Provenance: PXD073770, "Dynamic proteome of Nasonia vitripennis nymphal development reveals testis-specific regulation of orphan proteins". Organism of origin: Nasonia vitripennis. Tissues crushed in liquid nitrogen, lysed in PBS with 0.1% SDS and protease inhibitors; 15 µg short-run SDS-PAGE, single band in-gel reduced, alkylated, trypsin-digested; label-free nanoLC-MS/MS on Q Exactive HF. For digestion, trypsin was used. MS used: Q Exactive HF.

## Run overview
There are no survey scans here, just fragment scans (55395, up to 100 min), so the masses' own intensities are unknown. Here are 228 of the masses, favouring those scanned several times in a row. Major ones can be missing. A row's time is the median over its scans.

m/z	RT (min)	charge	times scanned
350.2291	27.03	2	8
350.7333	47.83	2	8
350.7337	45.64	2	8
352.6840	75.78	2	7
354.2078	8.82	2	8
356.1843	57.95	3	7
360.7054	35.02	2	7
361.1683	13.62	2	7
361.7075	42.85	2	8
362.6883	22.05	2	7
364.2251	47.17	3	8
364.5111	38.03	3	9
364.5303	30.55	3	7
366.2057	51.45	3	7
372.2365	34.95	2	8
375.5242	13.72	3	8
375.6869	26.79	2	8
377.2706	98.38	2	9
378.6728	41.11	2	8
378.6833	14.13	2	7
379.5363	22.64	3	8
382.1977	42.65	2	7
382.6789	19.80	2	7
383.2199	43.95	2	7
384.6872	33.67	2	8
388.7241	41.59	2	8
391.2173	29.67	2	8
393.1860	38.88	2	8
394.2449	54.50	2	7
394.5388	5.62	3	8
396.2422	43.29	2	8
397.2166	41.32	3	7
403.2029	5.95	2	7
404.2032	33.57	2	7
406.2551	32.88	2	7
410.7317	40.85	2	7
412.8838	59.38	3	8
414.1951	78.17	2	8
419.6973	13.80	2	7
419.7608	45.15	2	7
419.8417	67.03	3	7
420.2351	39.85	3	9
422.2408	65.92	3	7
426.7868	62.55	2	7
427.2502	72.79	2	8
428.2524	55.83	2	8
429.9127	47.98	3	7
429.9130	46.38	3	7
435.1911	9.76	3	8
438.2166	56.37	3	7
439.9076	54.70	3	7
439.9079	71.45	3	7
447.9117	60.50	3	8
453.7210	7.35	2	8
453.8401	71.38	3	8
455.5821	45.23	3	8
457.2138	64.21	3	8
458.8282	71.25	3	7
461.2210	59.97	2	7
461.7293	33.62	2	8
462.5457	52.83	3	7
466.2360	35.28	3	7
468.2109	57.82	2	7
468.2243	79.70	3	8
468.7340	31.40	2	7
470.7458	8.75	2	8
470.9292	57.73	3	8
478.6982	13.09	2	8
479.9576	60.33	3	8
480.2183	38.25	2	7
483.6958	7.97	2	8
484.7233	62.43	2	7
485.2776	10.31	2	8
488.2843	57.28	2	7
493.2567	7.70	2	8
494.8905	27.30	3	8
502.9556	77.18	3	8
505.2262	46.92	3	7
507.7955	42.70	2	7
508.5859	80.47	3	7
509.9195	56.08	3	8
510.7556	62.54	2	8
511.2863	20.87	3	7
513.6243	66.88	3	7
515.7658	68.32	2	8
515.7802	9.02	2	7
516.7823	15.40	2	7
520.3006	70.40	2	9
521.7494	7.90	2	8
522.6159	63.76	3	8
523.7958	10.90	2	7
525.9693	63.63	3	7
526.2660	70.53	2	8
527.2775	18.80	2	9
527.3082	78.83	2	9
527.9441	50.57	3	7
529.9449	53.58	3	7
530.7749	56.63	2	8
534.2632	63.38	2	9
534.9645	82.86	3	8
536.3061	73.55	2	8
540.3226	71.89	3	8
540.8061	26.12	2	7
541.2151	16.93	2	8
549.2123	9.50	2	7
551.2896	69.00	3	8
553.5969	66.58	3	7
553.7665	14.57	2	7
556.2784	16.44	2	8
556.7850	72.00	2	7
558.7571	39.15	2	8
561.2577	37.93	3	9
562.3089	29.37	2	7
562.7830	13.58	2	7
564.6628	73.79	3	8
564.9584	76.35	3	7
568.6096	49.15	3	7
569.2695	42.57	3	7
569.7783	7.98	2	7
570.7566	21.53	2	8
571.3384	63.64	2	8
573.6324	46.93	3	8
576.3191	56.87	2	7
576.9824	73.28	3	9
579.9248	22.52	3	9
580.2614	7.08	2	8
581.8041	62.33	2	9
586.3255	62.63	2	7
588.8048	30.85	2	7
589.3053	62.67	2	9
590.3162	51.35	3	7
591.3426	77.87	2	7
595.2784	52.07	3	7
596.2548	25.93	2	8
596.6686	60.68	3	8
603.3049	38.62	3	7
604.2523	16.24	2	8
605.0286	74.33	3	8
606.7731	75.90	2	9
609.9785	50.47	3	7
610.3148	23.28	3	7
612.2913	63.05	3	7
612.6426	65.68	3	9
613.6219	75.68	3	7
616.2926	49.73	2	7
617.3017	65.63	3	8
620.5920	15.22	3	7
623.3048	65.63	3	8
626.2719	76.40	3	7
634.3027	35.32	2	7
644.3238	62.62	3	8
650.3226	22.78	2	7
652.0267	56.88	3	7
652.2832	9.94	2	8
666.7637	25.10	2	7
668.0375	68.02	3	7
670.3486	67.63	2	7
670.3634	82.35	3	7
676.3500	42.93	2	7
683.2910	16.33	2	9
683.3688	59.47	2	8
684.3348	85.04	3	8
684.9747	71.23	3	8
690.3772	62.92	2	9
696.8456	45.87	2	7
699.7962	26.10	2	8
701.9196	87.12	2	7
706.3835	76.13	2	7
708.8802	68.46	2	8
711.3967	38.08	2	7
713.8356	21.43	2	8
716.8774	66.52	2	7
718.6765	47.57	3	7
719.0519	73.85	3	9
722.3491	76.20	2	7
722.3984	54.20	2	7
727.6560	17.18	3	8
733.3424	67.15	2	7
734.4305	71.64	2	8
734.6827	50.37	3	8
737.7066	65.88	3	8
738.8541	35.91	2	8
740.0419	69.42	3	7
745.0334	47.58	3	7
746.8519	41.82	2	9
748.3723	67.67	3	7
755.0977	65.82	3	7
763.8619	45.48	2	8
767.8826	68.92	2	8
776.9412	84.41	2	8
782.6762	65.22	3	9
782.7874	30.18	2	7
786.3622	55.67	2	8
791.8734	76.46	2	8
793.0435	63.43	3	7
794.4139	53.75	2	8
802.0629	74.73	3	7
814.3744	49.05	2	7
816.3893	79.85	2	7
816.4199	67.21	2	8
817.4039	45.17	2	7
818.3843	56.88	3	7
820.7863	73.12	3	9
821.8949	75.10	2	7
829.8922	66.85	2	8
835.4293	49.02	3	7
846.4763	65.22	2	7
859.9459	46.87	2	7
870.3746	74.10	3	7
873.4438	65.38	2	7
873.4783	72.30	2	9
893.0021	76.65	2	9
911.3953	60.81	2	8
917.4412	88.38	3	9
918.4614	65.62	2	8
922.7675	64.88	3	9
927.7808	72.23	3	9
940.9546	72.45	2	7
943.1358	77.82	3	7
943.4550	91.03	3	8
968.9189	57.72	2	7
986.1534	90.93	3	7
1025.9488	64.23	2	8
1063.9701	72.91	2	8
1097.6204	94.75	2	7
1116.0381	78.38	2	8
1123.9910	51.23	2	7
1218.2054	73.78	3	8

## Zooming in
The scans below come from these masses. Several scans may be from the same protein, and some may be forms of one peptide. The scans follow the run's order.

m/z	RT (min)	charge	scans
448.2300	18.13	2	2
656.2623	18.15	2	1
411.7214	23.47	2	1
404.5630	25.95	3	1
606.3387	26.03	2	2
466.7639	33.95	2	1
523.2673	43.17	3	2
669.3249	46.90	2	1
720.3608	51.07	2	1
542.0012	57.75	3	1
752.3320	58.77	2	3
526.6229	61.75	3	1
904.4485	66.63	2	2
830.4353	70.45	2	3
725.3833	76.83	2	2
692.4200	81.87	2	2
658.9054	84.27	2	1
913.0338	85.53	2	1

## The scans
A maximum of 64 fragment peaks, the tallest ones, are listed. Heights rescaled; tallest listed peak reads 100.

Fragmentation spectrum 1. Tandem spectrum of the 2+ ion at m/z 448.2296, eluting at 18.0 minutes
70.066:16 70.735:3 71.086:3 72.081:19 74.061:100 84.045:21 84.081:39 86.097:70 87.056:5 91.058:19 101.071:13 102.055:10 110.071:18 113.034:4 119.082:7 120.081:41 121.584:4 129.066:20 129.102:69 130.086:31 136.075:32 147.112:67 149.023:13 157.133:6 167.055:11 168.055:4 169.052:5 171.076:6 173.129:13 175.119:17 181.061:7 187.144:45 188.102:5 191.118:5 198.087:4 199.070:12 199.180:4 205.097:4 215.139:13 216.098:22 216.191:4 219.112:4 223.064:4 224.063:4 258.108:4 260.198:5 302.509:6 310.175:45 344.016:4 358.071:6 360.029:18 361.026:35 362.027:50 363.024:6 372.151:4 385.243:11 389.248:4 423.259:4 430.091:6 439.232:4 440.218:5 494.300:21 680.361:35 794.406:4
ID: TNGEAIYK, 99%
Source protein: Putative alpha-L-fucosidase (100121222, A0A7M7LJH5)
Fragment matches:
y1 +K: 147.112
y2 +Y: 310.175
y3 +I: 423.259
y4 +A: 494.300
y6 +GE: 680.361
y7 +N: 794.406
b2 +TN: 216.098
y1-H2O: 129.102
y1-NH3: 130.086
b2-H2O: 198.087
b2-NH3: 199.070
a1: 74.061
a2: 188.102
parent-H2O 2+: 439.232
int(GEA): 258.108
int(NGEA): 372.151
imm(E-H2O): 84.045
imm(K-NH3): 84.081
imm(L/I): 86.097
imm(N): 87.056
imm(E): 102.055
imm(Y): 136.075

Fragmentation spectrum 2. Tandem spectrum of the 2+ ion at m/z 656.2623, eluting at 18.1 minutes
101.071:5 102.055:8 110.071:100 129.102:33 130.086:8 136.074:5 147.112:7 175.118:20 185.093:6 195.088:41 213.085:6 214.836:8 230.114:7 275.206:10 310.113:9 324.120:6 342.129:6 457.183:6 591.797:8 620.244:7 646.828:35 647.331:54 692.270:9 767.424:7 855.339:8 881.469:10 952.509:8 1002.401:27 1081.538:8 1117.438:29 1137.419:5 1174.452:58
ID: HGDFYNC[Carbamidomethyl]QDR, 99%
Source protein: Putative alpha-L-fucosidase (100121222, A0A7M7LJH5)
Fragment matches:
y1 +R: 175.118
y5: 692.270
y6 +Y: 855.339
y7 +F: 1002.401
y8 +D: 1117.438
y9 +G: 1174.452
b2 +HG: 195.088
b3 +D: 310.113
b4 +F: 457.183
b5 +Y: 620.244
b9: 1137.419
imm(Q): 101.071
imm(H): 110.071
imm(Y): 136.074

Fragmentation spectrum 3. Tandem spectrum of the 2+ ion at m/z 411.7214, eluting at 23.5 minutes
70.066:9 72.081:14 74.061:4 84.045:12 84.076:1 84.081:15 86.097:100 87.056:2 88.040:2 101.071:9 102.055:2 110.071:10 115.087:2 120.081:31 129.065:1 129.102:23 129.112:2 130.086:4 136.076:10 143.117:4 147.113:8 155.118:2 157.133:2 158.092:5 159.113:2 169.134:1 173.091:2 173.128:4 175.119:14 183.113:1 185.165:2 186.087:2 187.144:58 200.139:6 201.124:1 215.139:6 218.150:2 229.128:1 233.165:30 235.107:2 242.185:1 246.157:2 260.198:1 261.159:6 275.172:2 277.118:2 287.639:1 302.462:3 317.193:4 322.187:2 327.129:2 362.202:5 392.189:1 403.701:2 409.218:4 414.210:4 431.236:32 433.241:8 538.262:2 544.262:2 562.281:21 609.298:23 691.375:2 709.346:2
ID: LFEASGAK, 99%
Source protein: Putative alpha-L-fucosidase (100121222, A0A7M7LJH5)
Fragment matches:
y1 +K: 147.113
y2 +A: 218.150
y3 +G: 275.172
y4 +S: 362.202
y5 +A: 433.241
y6 +E: 562.281
y7 +F: 709.346
b2 +LF: 261.159
y1-H2O: 129.102
y1-NH3: 130.086
y2-H2O: 200.139
y2-NH3: 201.124
y4-NH3 2+: 173.091
a2: 233.165
int(GA-CO): 101.071
int(GA): 129.065
int(FE): 277.118
imm(E-H2O): 84.045
imm(K-NH3): 84.081
imm(L/I): 86.097
imm(E): 102.055
imm(F): 120.081

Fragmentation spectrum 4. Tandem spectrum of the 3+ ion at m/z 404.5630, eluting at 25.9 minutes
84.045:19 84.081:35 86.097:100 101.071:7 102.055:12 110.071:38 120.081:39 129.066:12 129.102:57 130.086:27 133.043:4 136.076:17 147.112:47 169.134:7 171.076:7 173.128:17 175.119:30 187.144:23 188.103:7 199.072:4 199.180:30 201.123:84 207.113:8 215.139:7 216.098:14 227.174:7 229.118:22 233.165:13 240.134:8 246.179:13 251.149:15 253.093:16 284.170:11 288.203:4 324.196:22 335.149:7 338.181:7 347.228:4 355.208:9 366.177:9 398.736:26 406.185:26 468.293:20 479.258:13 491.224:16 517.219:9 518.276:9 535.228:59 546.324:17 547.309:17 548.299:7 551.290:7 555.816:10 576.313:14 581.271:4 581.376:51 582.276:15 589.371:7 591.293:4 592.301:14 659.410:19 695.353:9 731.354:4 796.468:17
ID: TNTVHLSNVVK, 99%
Source protein: Putative alpha-L-fucosidase (100121222, A0A7M7LJH5)
Fragment matches:
y1 +K: 147.112
y2 +V: 246.179
y3 2+ +V: 173.128
y5 +SN: 546.324
y6 +L: 659.410
y7 +H: 796.468
y7 2+: 398.736
y10 2+ +NTV: 555.816
b2 +TN: 216.098
y1-H2O: 129.102
y1-NH3: 130.086
b2-NH3: 199.072
a2: 188.103
int(TVH): 338.181
imm(K-NH3): 84.081
imm(L/I): 86.097
imm(H): 110.071
Likely interfering peptide: ILHDPVEAC[Carbamidomethyl]R, 3+, precursor 403.87. Ions: y1 175.119, b2 227.174, y2 335.149, y3 406.185, b4 479.258, y4 535.228, b5 576.313, y6 731.354

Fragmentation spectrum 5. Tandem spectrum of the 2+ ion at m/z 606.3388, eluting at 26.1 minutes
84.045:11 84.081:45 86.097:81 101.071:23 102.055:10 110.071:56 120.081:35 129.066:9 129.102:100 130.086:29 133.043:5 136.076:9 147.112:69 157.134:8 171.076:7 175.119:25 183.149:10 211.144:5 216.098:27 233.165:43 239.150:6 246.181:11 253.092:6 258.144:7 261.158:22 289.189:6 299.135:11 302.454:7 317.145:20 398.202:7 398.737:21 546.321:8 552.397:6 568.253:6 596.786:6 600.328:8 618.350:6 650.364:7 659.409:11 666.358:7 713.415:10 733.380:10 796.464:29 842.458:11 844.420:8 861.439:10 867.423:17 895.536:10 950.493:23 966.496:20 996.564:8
The same neutral mass as scan 4, at another charge and at about the same time. The peaks in common include scan 4's b2, y1, y2, y5, y6, y7 and y7 2+.
ID: TNTVHLSNVVK, 99%
Source protein: Putative alpha-L-fucosidase (100121222, A0A7M7LJH5)
Fragment matches:
y1 +K: 147.112
y2 +V: 246.181
y5 +SNV: 546.321
y6 +L: 659.409
y7 +H: 796.464
y7 2+: 398.737
y8 +V: 895.536
b2 +TN: 216.098
b3 +T: 317.145
b6 +VHL: 666.358
b8 +SN: 867.423
b9 +V: 966.496
y1-H2O: 129.102
y1-NH3: 130.086
b3-H2O: 299.135
b4-H2O: 398.202
imm(K-NH3): 84.081
imm(L/I): 86.097
imm(H): 110.071

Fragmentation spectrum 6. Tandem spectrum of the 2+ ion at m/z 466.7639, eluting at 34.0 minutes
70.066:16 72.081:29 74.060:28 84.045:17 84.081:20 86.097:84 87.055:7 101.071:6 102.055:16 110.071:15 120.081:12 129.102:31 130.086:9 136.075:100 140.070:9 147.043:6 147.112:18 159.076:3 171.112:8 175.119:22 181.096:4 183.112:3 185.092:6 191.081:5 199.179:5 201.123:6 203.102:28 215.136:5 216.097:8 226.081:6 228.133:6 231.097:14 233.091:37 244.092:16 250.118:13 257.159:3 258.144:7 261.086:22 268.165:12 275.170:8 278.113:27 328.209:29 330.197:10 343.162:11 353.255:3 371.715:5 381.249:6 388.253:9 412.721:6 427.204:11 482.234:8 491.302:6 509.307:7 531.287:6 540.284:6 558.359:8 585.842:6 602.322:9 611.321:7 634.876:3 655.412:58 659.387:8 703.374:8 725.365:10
ID: YNPGILQK, 99%
Source protein: Putative alpha-L-fucosidase (100121222, A0A7M7LJH5)
Fragment matches:
y1 +K: 147.112
y2 +Q: 275.170
y3 +L: 388.253
y5 +GI: 558.359
y6 +P: 655.412
y6 2+: 328.209
b2 +YN: 278.113
y1-H2O: 129.102
y1-NH3: 130.086
y2-H2O: 257.159
y2-NH3: 258.144
b2-NH3: 261.086
a2: 250.118
int(GI): 171.112
int(PGI): 268.165
int(PGIL): 381.249
int(PGILQ): 509.307
imm(P): 70.066
imm(Q-NH3): 84.045
imm(K-NH3): 84.081
imm(L/I): 86.097
imm(N): 87.055
imm(Q): 101.071
imm(Y): 136.075
Likely interfering peptide: TENEVVNALHDR, 3+, precursor 466.23. Ions: y1 175.119, b2 231.097, y3 427.204, y4 540.284, y5 611.321, y6 725.365

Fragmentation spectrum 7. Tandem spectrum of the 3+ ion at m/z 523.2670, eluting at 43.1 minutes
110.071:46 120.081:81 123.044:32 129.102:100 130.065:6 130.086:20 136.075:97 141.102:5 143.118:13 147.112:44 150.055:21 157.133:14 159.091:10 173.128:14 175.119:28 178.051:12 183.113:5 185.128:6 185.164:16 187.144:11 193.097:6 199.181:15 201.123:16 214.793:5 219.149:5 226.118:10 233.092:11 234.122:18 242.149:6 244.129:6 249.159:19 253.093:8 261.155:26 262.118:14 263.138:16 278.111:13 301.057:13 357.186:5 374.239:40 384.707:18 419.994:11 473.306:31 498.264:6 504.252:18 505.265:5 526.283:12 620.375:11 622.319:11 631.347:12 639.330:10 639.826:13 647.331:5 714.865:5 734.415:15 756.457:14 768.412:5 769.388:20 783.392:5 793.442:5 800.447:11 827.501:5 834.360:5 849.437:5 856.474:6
ID: KNNFNTDNFVLNK, 99%
Source protein: Putative alpha-L-fucosidase (100121222, A0A7M7LJH5)
Fragment matches:
y1 +K: 147.112
y2 +N: 261.155
y3 +L: 374.239
y4 +V: 473.306
y5 +F: 620.375
y6 +N: 734.415
y7 +D: 849.437
b3 +KNN: 357.186
b4 +F: 504.252
b7 +NTD: 834.360
y1-H2O: 129.102
y1-NH3: 130.086
y2-NH3: 244.129
b2-NH3: 226.118
imm(F): 120.081

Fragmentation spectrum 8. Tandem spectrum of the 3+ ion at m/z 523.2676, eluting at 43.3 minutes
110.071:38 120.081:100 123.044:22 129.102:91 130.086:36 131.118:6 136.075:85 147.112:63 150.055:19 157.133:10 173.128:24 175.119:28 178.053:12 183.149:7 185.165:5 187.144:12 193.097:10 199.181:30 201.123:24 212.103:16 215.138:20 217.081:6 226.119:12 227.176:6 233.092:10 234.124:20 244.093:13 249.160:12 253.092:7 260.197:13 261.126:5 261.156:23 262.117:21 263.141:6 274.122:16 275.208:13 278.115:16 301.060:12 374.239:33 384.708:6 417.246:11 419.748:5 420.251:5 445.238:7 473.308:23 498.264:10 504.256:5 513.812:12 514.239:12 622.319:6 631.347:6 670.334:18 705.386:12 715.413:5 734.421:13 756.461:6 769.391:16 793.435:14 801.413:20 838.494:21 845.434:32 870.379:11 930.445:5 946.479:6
The same precursor as scan 7 and at about the same time. Recurring here: that scan's b4, y1, y2, y3, y4 and y6.
ID: KNNFNTDNFVLNK, 99%
Source protein: Putative alpha-L-fucosidase (100121222, A0A7M7LJH5)
Fragment matches:
y1 +K: 147.112
y2 +N: 261.156
y3 +L: 374.239
y4 +V: 473.308
y6 +NF: 734.421
b4: 504.256
y1-H2O: 129.102
y1-NH3: 130.086
b2-NH3: 226.119
imm(F): 120.081

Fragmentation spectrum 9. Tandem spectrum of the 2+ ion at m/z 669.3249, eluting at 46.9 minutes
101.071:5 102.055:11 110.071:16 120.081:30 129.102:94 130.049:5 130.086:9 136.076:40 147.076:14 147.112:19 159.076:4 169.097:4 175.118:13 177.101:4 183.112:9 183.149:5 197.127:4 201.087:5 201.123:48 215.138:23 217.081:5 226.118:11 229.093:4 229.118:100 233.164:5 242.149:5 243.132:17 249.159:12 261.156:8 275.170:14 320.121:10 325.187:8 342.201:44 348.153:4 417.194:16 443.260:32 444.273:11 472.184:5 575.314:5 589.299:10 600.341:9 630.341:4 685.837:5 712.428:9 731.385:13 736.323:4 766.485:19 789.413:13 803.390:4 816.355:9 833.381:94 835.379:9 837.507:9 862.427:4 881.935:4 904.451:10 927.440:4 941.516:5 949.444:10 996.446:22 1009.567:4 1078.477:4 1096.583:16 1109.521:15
ID: VELYPC[Carbamidomethyl]DVTNK, 99%
Source protein: Uncharacterized protein (A0A7M7PW38)
Fragment matches:
y1 +K: 147.112
y2 +N: 261.156
y6: 736.323
y7 +P: 833.381
y7 2+: 417.194
y8 +Y: 996.446
y9 +L: 1109.521
b2 +VE: 229.118
b3 +L: 342.201
y1-H2O: 129.102
y1-NH3: 130.086
y4-H2O: 443.260
y7-NH3: 816.355
a2: 201.123
int(EL-CO): 215.138
int(EL): 243.132
int(PC[Carbamidomethyl]DV): 472.184
imm(E): 102.055
imm(Y): 136.076

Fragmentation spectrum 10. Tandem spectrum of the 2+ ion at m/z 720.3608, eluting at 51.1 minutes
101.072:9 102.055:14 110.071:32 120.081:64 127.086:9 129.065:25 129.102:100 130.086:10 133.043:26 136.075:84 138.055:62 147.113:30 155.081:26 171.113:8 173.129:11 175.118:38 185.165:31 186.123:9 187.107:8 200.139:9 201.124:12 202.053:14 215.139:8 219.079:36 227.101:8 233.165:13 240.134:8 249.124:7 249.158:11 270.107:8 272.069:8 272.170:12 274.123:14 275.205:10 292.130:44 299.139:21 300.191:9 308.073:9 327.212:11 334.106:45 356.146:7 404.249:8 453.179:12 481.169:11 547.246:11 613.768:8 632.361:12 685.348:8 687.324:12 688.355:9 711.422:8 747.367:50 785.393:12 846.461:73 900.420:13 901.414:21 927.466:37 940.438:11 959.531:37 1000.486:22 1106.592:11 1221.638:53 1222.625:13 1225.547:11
ID: AM[Oxidation]DFIVDDIEKK, 99%
Source protein: Uncharacterized protein (A0A7M7PW38)
Fragment matches:
y1 +K: 147.113
y2 +K: 275.205
y3 +E: 404.249
y5 +DI: 632.361
y7 +VD: 846.461
y8 +I: 959.531
y9 +F: 1106.592
y10 +D: 1221.638
b2 +AM[Oxidation]: 219.079
b3 +D: 334.106
b4 +F: 481.169
y1-H2O: 129.102
y1-NH3: 130.086
b2-CH4SO: 155.081
b3-CH4SO: 270.107
a4: 453.179
parent-CH4SO 2+: 688.355
imm(E): 102.055
imm(F): 120.081

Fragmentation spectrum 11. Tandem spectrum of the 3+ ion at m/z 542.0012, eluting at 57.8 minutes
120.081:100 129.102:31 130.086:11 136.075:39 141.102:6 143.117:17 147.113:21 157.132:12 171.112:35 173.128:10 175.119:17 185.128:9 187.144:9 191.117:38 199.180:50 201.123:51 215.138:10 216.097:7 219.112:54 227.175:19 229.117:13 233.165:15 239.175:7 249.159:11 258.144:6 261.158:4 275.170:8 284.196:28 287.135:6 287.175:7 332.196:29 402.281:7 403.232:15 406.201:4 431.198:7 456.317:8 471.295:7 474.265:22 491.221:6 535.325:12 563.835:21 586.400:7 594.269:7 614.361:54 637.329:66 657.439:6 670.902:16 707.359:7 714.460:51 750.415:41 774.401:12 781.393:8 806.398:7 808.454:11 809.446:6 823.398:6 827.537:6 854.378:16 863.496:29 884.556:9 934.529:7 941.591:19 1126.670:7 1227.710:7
ID: VAIITGGAGGIGAAIVKR, 99%
Source protein: Uncharacterized protein (A0A7M7PW38)
Fragment matches:
y1 +R: 175.119
y3 +VK: 402.281
y5 +AI: 586.400
y6 +A: 657.439
y7 +G: 714.460
y8 +I: 827.537
y9 +G: 884.556
y10 +G: 941.591
y10 2+: 471.295
y12 2+ +GA: 535.325
y13 +G: 1126.670
y13 2+: 563.835
y14 +T: 1227.710
y14 2+: 614.361
y15 2+ +I: 670.902
b2 +VA: 171.112
b3 +I: 284.196
a2: 143.117
int(TGG): 216.097
int(TGGA): 287.135
Likely interfering peptide: FALIYAGAQK, 2+, precursor 541.31. Ions: y1 147.113, b2 219.112, y2 275.170, b3 332.196, y4 403.232, y5 474.265, y6 637.329, y7 750.415, y8 863.496, y9 934.529

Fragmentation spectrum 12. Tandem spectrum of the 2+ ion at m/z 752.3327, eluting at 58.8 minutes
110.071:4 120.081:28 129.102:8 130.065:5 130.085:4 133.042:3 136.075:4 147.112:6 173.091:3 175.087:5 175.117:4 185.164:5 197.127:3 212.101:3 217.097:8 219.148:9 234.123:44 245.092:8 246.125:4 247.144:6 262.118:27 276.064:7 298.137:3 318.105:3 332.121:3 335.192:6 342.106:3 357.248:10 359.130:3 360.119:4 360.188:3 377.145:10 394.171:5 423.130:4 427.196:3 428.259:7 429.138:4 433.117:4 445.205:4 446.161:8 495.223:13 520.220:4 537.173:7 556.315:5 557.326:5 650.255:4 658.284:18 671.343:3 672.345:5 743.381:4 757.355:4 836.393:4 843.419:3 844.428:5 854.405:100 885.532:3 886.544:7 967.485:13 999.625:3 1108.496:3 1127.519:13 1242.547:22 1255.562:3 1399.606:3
ID: NFDC[Carbamidomethyl]LPVYC[Carbamidomethyl]STK, 99%
Source protein: Uncharacterized protein (A0A7M7PW38)
Fragment matches:
y1 +K: 147.112
y3 +ST: 335.192
y4 +C[Carbamidomethyl]: 495.223
y5 +Y: 658.284
y6 +V: 757.355
y7 +P: 854.405
y8 +L: 967.485
y9 +C[Carbamidomethyl]: 1127.519
y10 +D: 1242.547
b2 +NF: 262.118
b3 +D: 377.145
b4 +C[Carbamidomethyl]: 537.173
b5 +L: 650.255
y1-H2O: 129.102
y1-NH3: 130.085
y7-H2O: 836.393
b2-NH3: 245.092
b3-H2O: 359.130
b3-NH3: 360.119
a2: 234.123
int(PV): 197.127
int(DC[Carbamidomethyl]): 276.064
int(PVY): 360.188
int(FDC[Carbamidomethyl]): 423.130
int(PVYC[Carbamidomethyl]): 520.220
imm(F): 120.081
imm(C(cam)): 133.042
imm(Y): 136.075

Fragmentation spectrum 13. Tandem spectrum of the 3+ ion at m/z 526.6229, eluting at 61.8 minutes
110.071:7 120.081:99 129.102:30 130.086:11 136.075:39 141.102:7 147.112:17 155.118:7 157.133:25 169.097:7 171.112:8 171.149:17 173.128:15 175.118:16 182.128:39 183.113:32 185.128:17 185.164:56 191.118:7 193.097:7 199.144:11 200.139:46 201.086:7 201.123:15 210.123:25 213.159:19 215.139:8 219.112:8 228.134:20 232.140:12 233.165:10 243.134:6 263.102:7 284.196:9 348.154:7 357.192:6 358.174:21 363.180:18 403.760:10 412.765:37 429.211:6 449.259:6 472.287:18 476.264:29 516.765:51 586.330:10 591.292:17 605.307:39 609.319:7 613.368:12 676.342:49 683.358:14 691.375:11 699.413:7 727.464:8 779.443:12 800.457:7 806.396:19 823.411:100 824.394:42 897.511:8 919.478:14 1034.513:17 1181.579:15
ID: LVALFDLDNSNTKK, 99%
Source protein: Uncharacterized protein (A0A7M7PW38)
Fragment matches:
y1 +K: 147.112
y6: 691.375
y7 +D: 806.396
y8 +L: 919.478
y9 +D: 1034.513
y10 +F: 1181.579
y10 2+: 591.292
y12 2+ +AL: 683.358
b2 +LV: 213.159
b3 +A: 284.196
y1-H2O: 129.102
y1-NH3: 130.086
y4-H2O: 472.287
a2: 185.164
imm(F): 120.081
Likely interfering peptide: QVFAELMGR, 2+, precursor 525.77. Ions: y1 175.118, b2 228.134, y2 232.140, y3 363.180, y4 476.264, y5 605.307, y6 676.342, y7 823.411

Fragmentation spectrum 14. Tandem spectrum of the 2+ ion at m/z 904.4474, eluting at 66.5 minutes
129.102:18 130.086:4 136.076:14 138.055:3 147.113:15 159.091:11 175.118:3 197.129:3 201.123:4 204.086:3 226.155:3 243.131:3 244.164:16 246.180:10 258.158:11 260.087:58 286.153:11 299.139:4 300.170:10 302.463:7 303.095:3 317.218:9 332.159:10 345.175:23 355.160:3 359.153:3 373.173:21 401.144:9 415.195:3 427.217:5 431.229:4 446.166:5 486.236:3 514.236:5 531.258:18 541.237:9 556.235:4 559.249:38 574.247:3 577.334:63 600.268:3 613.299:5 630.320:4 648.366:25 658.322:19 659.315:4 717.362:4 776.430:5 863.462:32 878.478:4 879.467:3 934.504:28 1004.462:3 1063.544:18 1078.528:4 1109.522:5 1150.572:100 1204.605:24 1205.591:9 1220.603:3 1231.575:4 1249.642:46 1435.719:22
ID: not identified

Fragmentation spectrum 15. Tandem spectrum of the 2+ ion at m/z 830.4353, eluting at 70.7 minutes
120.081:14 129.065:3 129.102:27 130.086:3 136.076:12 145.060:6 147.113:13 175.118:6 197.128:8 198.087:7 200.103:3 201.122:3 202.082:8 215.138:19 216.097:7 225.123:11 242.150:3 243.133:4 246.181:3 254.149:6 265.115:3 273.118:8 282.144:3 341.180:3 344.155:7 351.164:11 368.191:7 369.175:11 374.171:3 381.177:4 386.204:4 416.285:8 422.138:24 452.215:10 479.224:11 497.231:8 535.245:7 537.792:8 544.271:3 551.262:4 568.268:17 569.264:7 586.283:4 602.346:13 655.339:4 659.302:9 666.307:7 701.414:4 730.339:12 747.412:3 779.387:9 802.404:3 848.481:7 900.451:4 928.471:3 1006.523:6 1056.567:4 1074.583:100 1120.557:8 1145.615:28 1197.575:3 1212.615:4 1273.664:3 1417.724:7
ID: ELGSQAPEFVADAVVK, 99%
Source protein: Uncharacterized protein (A0A7M7PW38)
Fragment matches:
y1 +K: 147.113
y2 +V: 246.181
y4 +AV: 416.285
y6 +AD: 602.346
y7 +V: 701.414
y8 +F: 848.481
y10 +PE: 1074.583
y10 2+: 537.792
y11 +A: 1145.615
y12 +Q: 1273.664
y14 +GS: 1417.724
b2 +EL: 243.133
b6: 586.283
y1-H2O: 129.102
y1-NH3: 130.086
y10-H2O: 1056.567
b2-H2O: 225.123
b3-H2O: 282.144
b4-H2O: 369.175
b5-H2O: 497.231
b6-H2O: 568.268
b6-NH3: 569.264
b7-NH3: 666.307
a2: 215.138
int(GS): 145.060
int(SQ-H2O): 198.087
int(QA): 200.103
int(SQ): 216.097
int(GSQ): 273.118
int(GSQA): 344.155
int(PEF): 374.171
int(LGSQ): 386.204
int(PEFVA): 544.271
int(PEFVAD): 659.302
imm(F): 120.081
Likely interfering peptide: EYM[Oxidation]VNNLIDVASM[Oxidation]K, 2+, precursor 829.89. Ions: y3 381.177, y4 452.215, y9 1006.523, y10 1120.557

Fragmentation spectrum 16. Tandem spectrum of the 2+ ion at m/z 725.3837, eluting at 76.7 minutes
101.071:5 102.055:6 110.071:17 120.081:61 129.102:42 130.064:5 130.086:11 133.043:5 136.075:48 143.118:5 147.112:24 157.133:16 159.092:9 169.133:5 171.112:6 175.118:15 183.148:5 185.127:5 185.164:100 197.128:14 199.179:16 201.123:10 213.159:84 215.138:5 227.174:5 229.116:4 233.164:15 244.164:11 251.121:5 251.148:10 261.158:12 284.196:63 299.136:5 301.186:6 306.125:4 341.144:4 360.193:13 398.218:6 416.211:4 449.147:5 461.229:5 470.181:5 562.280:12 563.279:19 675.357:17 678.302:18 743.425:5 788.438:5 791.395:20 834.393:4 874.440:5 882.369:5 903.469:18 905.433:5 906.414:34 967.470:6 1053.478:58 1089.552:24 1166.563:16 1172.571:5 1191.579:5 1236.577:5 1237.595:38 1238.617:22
Compared with scan 13, this peptide measures about 128.09 Da lighter. Shared peaks include that scan's b2, b3 and y1. Shifted by that mass: scan 13's y6 to 563.279 (y5 here), y7 to 678.302 (y6 here), y8 to 791.395 (y7 here), y9 to 906.414 (y8 here), y10 to 1053.478 (y9 here).
ID: LVALFDLDNSNTK, 99%
Source protein: Uncharacterized protein (A0A7M7PW38)
Fragment matches:
y1 +K: 147.112
y5: 563.279
y6 +D: 678.302
y7 +L: 791.395
y8 +D: 906.414
y9 +F: 1053.478
y10 +L: 1166.563
y11 +A: 1237.595
b2 +LV: 213.159
b3 +A: 284.196
y1-H2O: 129.102
y1-NH3: 130.086
a2: 185.164
int(VA-CO): 143.118
int(AL-CO): 157.133
int(VA): 171.112
int(AL): 185.127
int(DL-CO): 201.123
int(DL): 229.116
int(LF-CO): 233.164
int(LF): 261.158
imm(F): 120.081
Likely interfering peptide: LVM[Oxidation]WDILTGQEK, 2+, precursor 724.88. Ions: b3 360.193, y5 562.280, y8 903.469, y9 1089.552

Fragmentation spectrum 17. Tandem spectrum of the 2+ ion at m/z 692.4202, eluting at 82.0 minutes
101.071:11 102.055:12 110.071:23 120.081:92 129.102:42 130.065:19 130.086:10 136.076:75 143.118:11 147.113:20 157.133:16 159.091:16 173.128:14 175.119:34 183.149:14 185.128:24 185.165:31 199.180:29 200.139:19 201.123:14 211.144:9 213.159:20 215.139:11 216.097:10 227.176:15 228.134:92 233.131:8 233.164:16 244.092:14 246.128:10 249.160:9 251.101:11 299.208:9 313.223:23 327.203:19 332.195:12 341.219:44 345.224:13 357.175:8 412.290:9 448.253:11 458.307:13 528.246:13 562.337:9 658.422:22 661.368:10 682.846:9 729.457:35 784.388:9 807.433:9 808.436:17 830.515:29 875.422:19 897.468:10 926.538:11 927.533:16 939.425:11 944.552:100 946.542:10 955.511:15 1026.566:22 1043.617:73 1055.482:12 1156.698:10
ID: GGIIVNTASILGLR, 99%
Source protein: Uncharacterized protein (A0A7M7PW38)
Fragment matches:
y1 +R: 175.119
y3 +GL: 345.224
y4 +L: 458.307
y6 +SI: 658.422
y7 +A: 729.457
y8 +T: 830.515
y9 +N: 944.552
y10 +V: 1043.617
y11 +I: 1156.698
b3 +GGI: 228.134
b4 +I: 341.219
b10: 926.538
y9-NH3: 927.533
a3: 200.139
a4: 313.223
int(IVN): 327.203

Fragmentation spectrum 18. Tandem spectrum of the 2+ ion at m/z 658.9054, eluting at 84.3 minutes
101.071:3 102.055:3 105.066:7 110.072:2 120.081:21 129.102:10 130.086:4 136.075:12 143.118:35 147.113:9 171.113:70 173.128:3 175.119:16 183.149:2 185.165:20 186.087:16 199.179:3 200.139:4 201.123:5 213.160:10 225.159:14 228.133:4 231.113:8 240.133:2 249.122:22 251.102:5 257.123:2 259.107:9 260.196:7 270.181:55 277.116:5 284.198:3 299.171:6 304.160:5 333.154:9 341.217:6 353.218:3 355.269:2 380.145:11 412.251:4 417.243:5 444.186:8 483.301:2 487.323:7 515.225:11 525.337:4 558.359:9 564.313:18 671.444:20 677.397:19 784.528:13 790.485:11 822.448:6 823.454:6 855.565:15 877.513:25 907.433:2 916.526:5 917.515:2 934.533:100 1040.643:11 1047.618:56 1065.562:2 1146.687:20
ID: AVVLGSLLFIER, 90%
Source protein: Uncharacterized protein (A0A7M7PW38)
Fragment matches:
y1 +R: 175.119
y2 +E: 304.160
y3 +I: 417.243
y4 +F: 564.313
y5 +L: 677.397
y6 +L: 790.485
y7 +S: 877.513
y8 +G: 934.533
y9 +L: 1047.618
y10 +V: 1146.687
b2 +AV: 171.113
b3 +V: 270.181
y8-H2O: 916.526
y8-NH3: 917.515
a2: 143.118
int(SL-CO): 173.128
int(VL-CO): 185.165
int(SL): 201.123
int(VL): 213.160
int(LLFI): 487.323
imm(E): 102.055
imm(F): 120.081

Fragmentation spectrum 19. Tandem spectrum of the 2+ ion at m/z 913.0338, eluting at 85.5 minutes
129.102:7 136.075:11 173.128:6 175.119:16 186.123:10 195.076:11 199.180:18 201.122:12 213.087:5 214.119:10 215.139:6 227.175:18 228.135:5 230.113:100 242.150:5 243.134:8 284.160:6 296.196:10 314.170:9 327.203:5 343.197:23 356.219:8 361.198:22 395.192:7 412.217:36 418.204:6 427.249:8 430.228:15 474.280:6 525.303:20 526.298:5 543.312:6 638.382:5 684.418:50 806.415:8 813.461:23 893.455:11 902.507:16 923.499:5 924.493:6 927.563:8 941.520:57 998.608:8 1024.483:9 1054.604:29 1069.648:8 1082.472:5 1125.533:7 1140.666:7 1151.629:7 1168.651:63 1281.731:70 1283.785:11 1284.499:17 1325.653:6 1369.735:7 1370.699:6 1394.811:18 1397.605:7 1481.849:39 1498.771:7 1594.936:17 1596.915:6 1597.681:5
ID: TQISILNIQEPLIWR at M+1, 90%
Source protein: Putative alpha-L-fucosidase (100121222, A0A7M7LJH5)
Fragment matches:
y1 +R: 175.119
y2 +W: 361.198
y3 +I: 474.280
y5 +PL: 684.418
y6 +E: 813.461
y7 +Q: 941.520
y8 +I: 1054.604
y9 +N: 1168.651
y10 +L: 1281.731
y11 +I: 1394.811
y12 +S: 1481.849
y13 +I: 1594.936
b2 +TQ: 230.113
b3 +I: 343.197
b4 +S: 430.228
b5 +I: 543.312
y7-NH3: 924.493
y9-NH3: 1151.629
b2-NH3: 213.087
b4-H2O: 412.217
b5-H2O: 525.303
b6-H2O: 638.382
int(IS-CO): 173.128
int(IL-CO): 199.180
int(IS): 201.122
int(IL): 227.175
int(LN): 228.135
int(QI): 242.150

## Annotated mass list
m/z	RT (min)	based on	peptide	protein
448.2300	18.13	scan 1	TNGEAIYK	Putative alpha-L-fucosidase (A0A7M7LJH5)
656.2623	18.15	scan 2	HGDFYNC[Carbamidomethyl]QDR	Putative alpha-L-fucosidase (A0A7M7LJH5)
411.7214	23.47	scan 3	LFEASGAK	Putative alpha-L-fucosidase (A0A7M7LJH5)
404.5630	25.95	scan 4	TNTVHLSNVVK	Putative alpha-L-fucosidase (A0A7M7LJH5)
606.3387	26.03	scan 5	TNTVHLSNVVK	Putative alpha-L-fucosidase (A0A7M7LJH5)
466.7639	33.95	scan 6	YNPGILQK	Putative alpha-L-fucosidase (A0A7M7LJH5)
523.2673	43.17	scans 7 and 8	KNNFNTDNFVLNK	Putative alpha-L-fucosidase (A0A7M7LJH5)
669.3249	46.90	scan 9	VELYPC[Carbamidomethyl]DVTNK	Uncharacterized protein (A0A7M7PW38)
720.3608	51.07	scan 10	AM[Oxidation]DFIVDDIEKK	Uncharacterized protein (A0A7M7PW38)
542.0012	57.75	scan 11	VAIITGGAGGIGAAIVKR	Uncharacterized protein (A0A7M7PW38)
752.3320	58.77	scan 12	NFDC[Carbamidomethyl]LPVYC[Carbamidomethyl]STK	Uncharacterized protein (A0A7M7PW38)
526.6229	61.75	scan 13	LVALFDLDNSNTKK	Uncharacterized protein (A0A7M7PW38)
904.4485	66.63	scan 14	unknown	-
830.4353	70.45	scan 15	ELGSQAPEFVADAVVK	Uncharacterized protein (A0A7M7PW38)
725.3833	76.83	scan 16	LVALFDLDNSNTK	Uncharacterized protein (A0A7M7PW38)
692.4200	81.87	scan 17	GGIIVNTASILGLR	Uncharacterized protein (A0A7M7PW38)
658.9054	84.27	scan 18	AVVLGSLLFIER	Uncharacterized protein (A0A7M7PW38)
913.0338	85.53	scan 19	TQISILNIQEPLIWR at M+1	Putative alpha-L-fucosidase (A0A7M7LJH5)

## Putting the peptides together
- Scans 1, 2, 3, 4, 5, 6, 7, 8 and 19: 7 peptides of Putative alpha-L-fucosidase (100121222, A0A7M7LJH5). These scans cover residues 134-141, 210-222, 285-302, 376-383, 418-428 and 433-447 of its 477 residues.
- Scans 9, 10, 11, 12, 13, 15, 16, 17 and 18: 9 peptides of Uncharacterized protein (A0A7M7PW38). These scans cover residues 7-24, 32-45, 58-68, 110-121, 130-155, 195-206 and 209-224 of its 261 residues.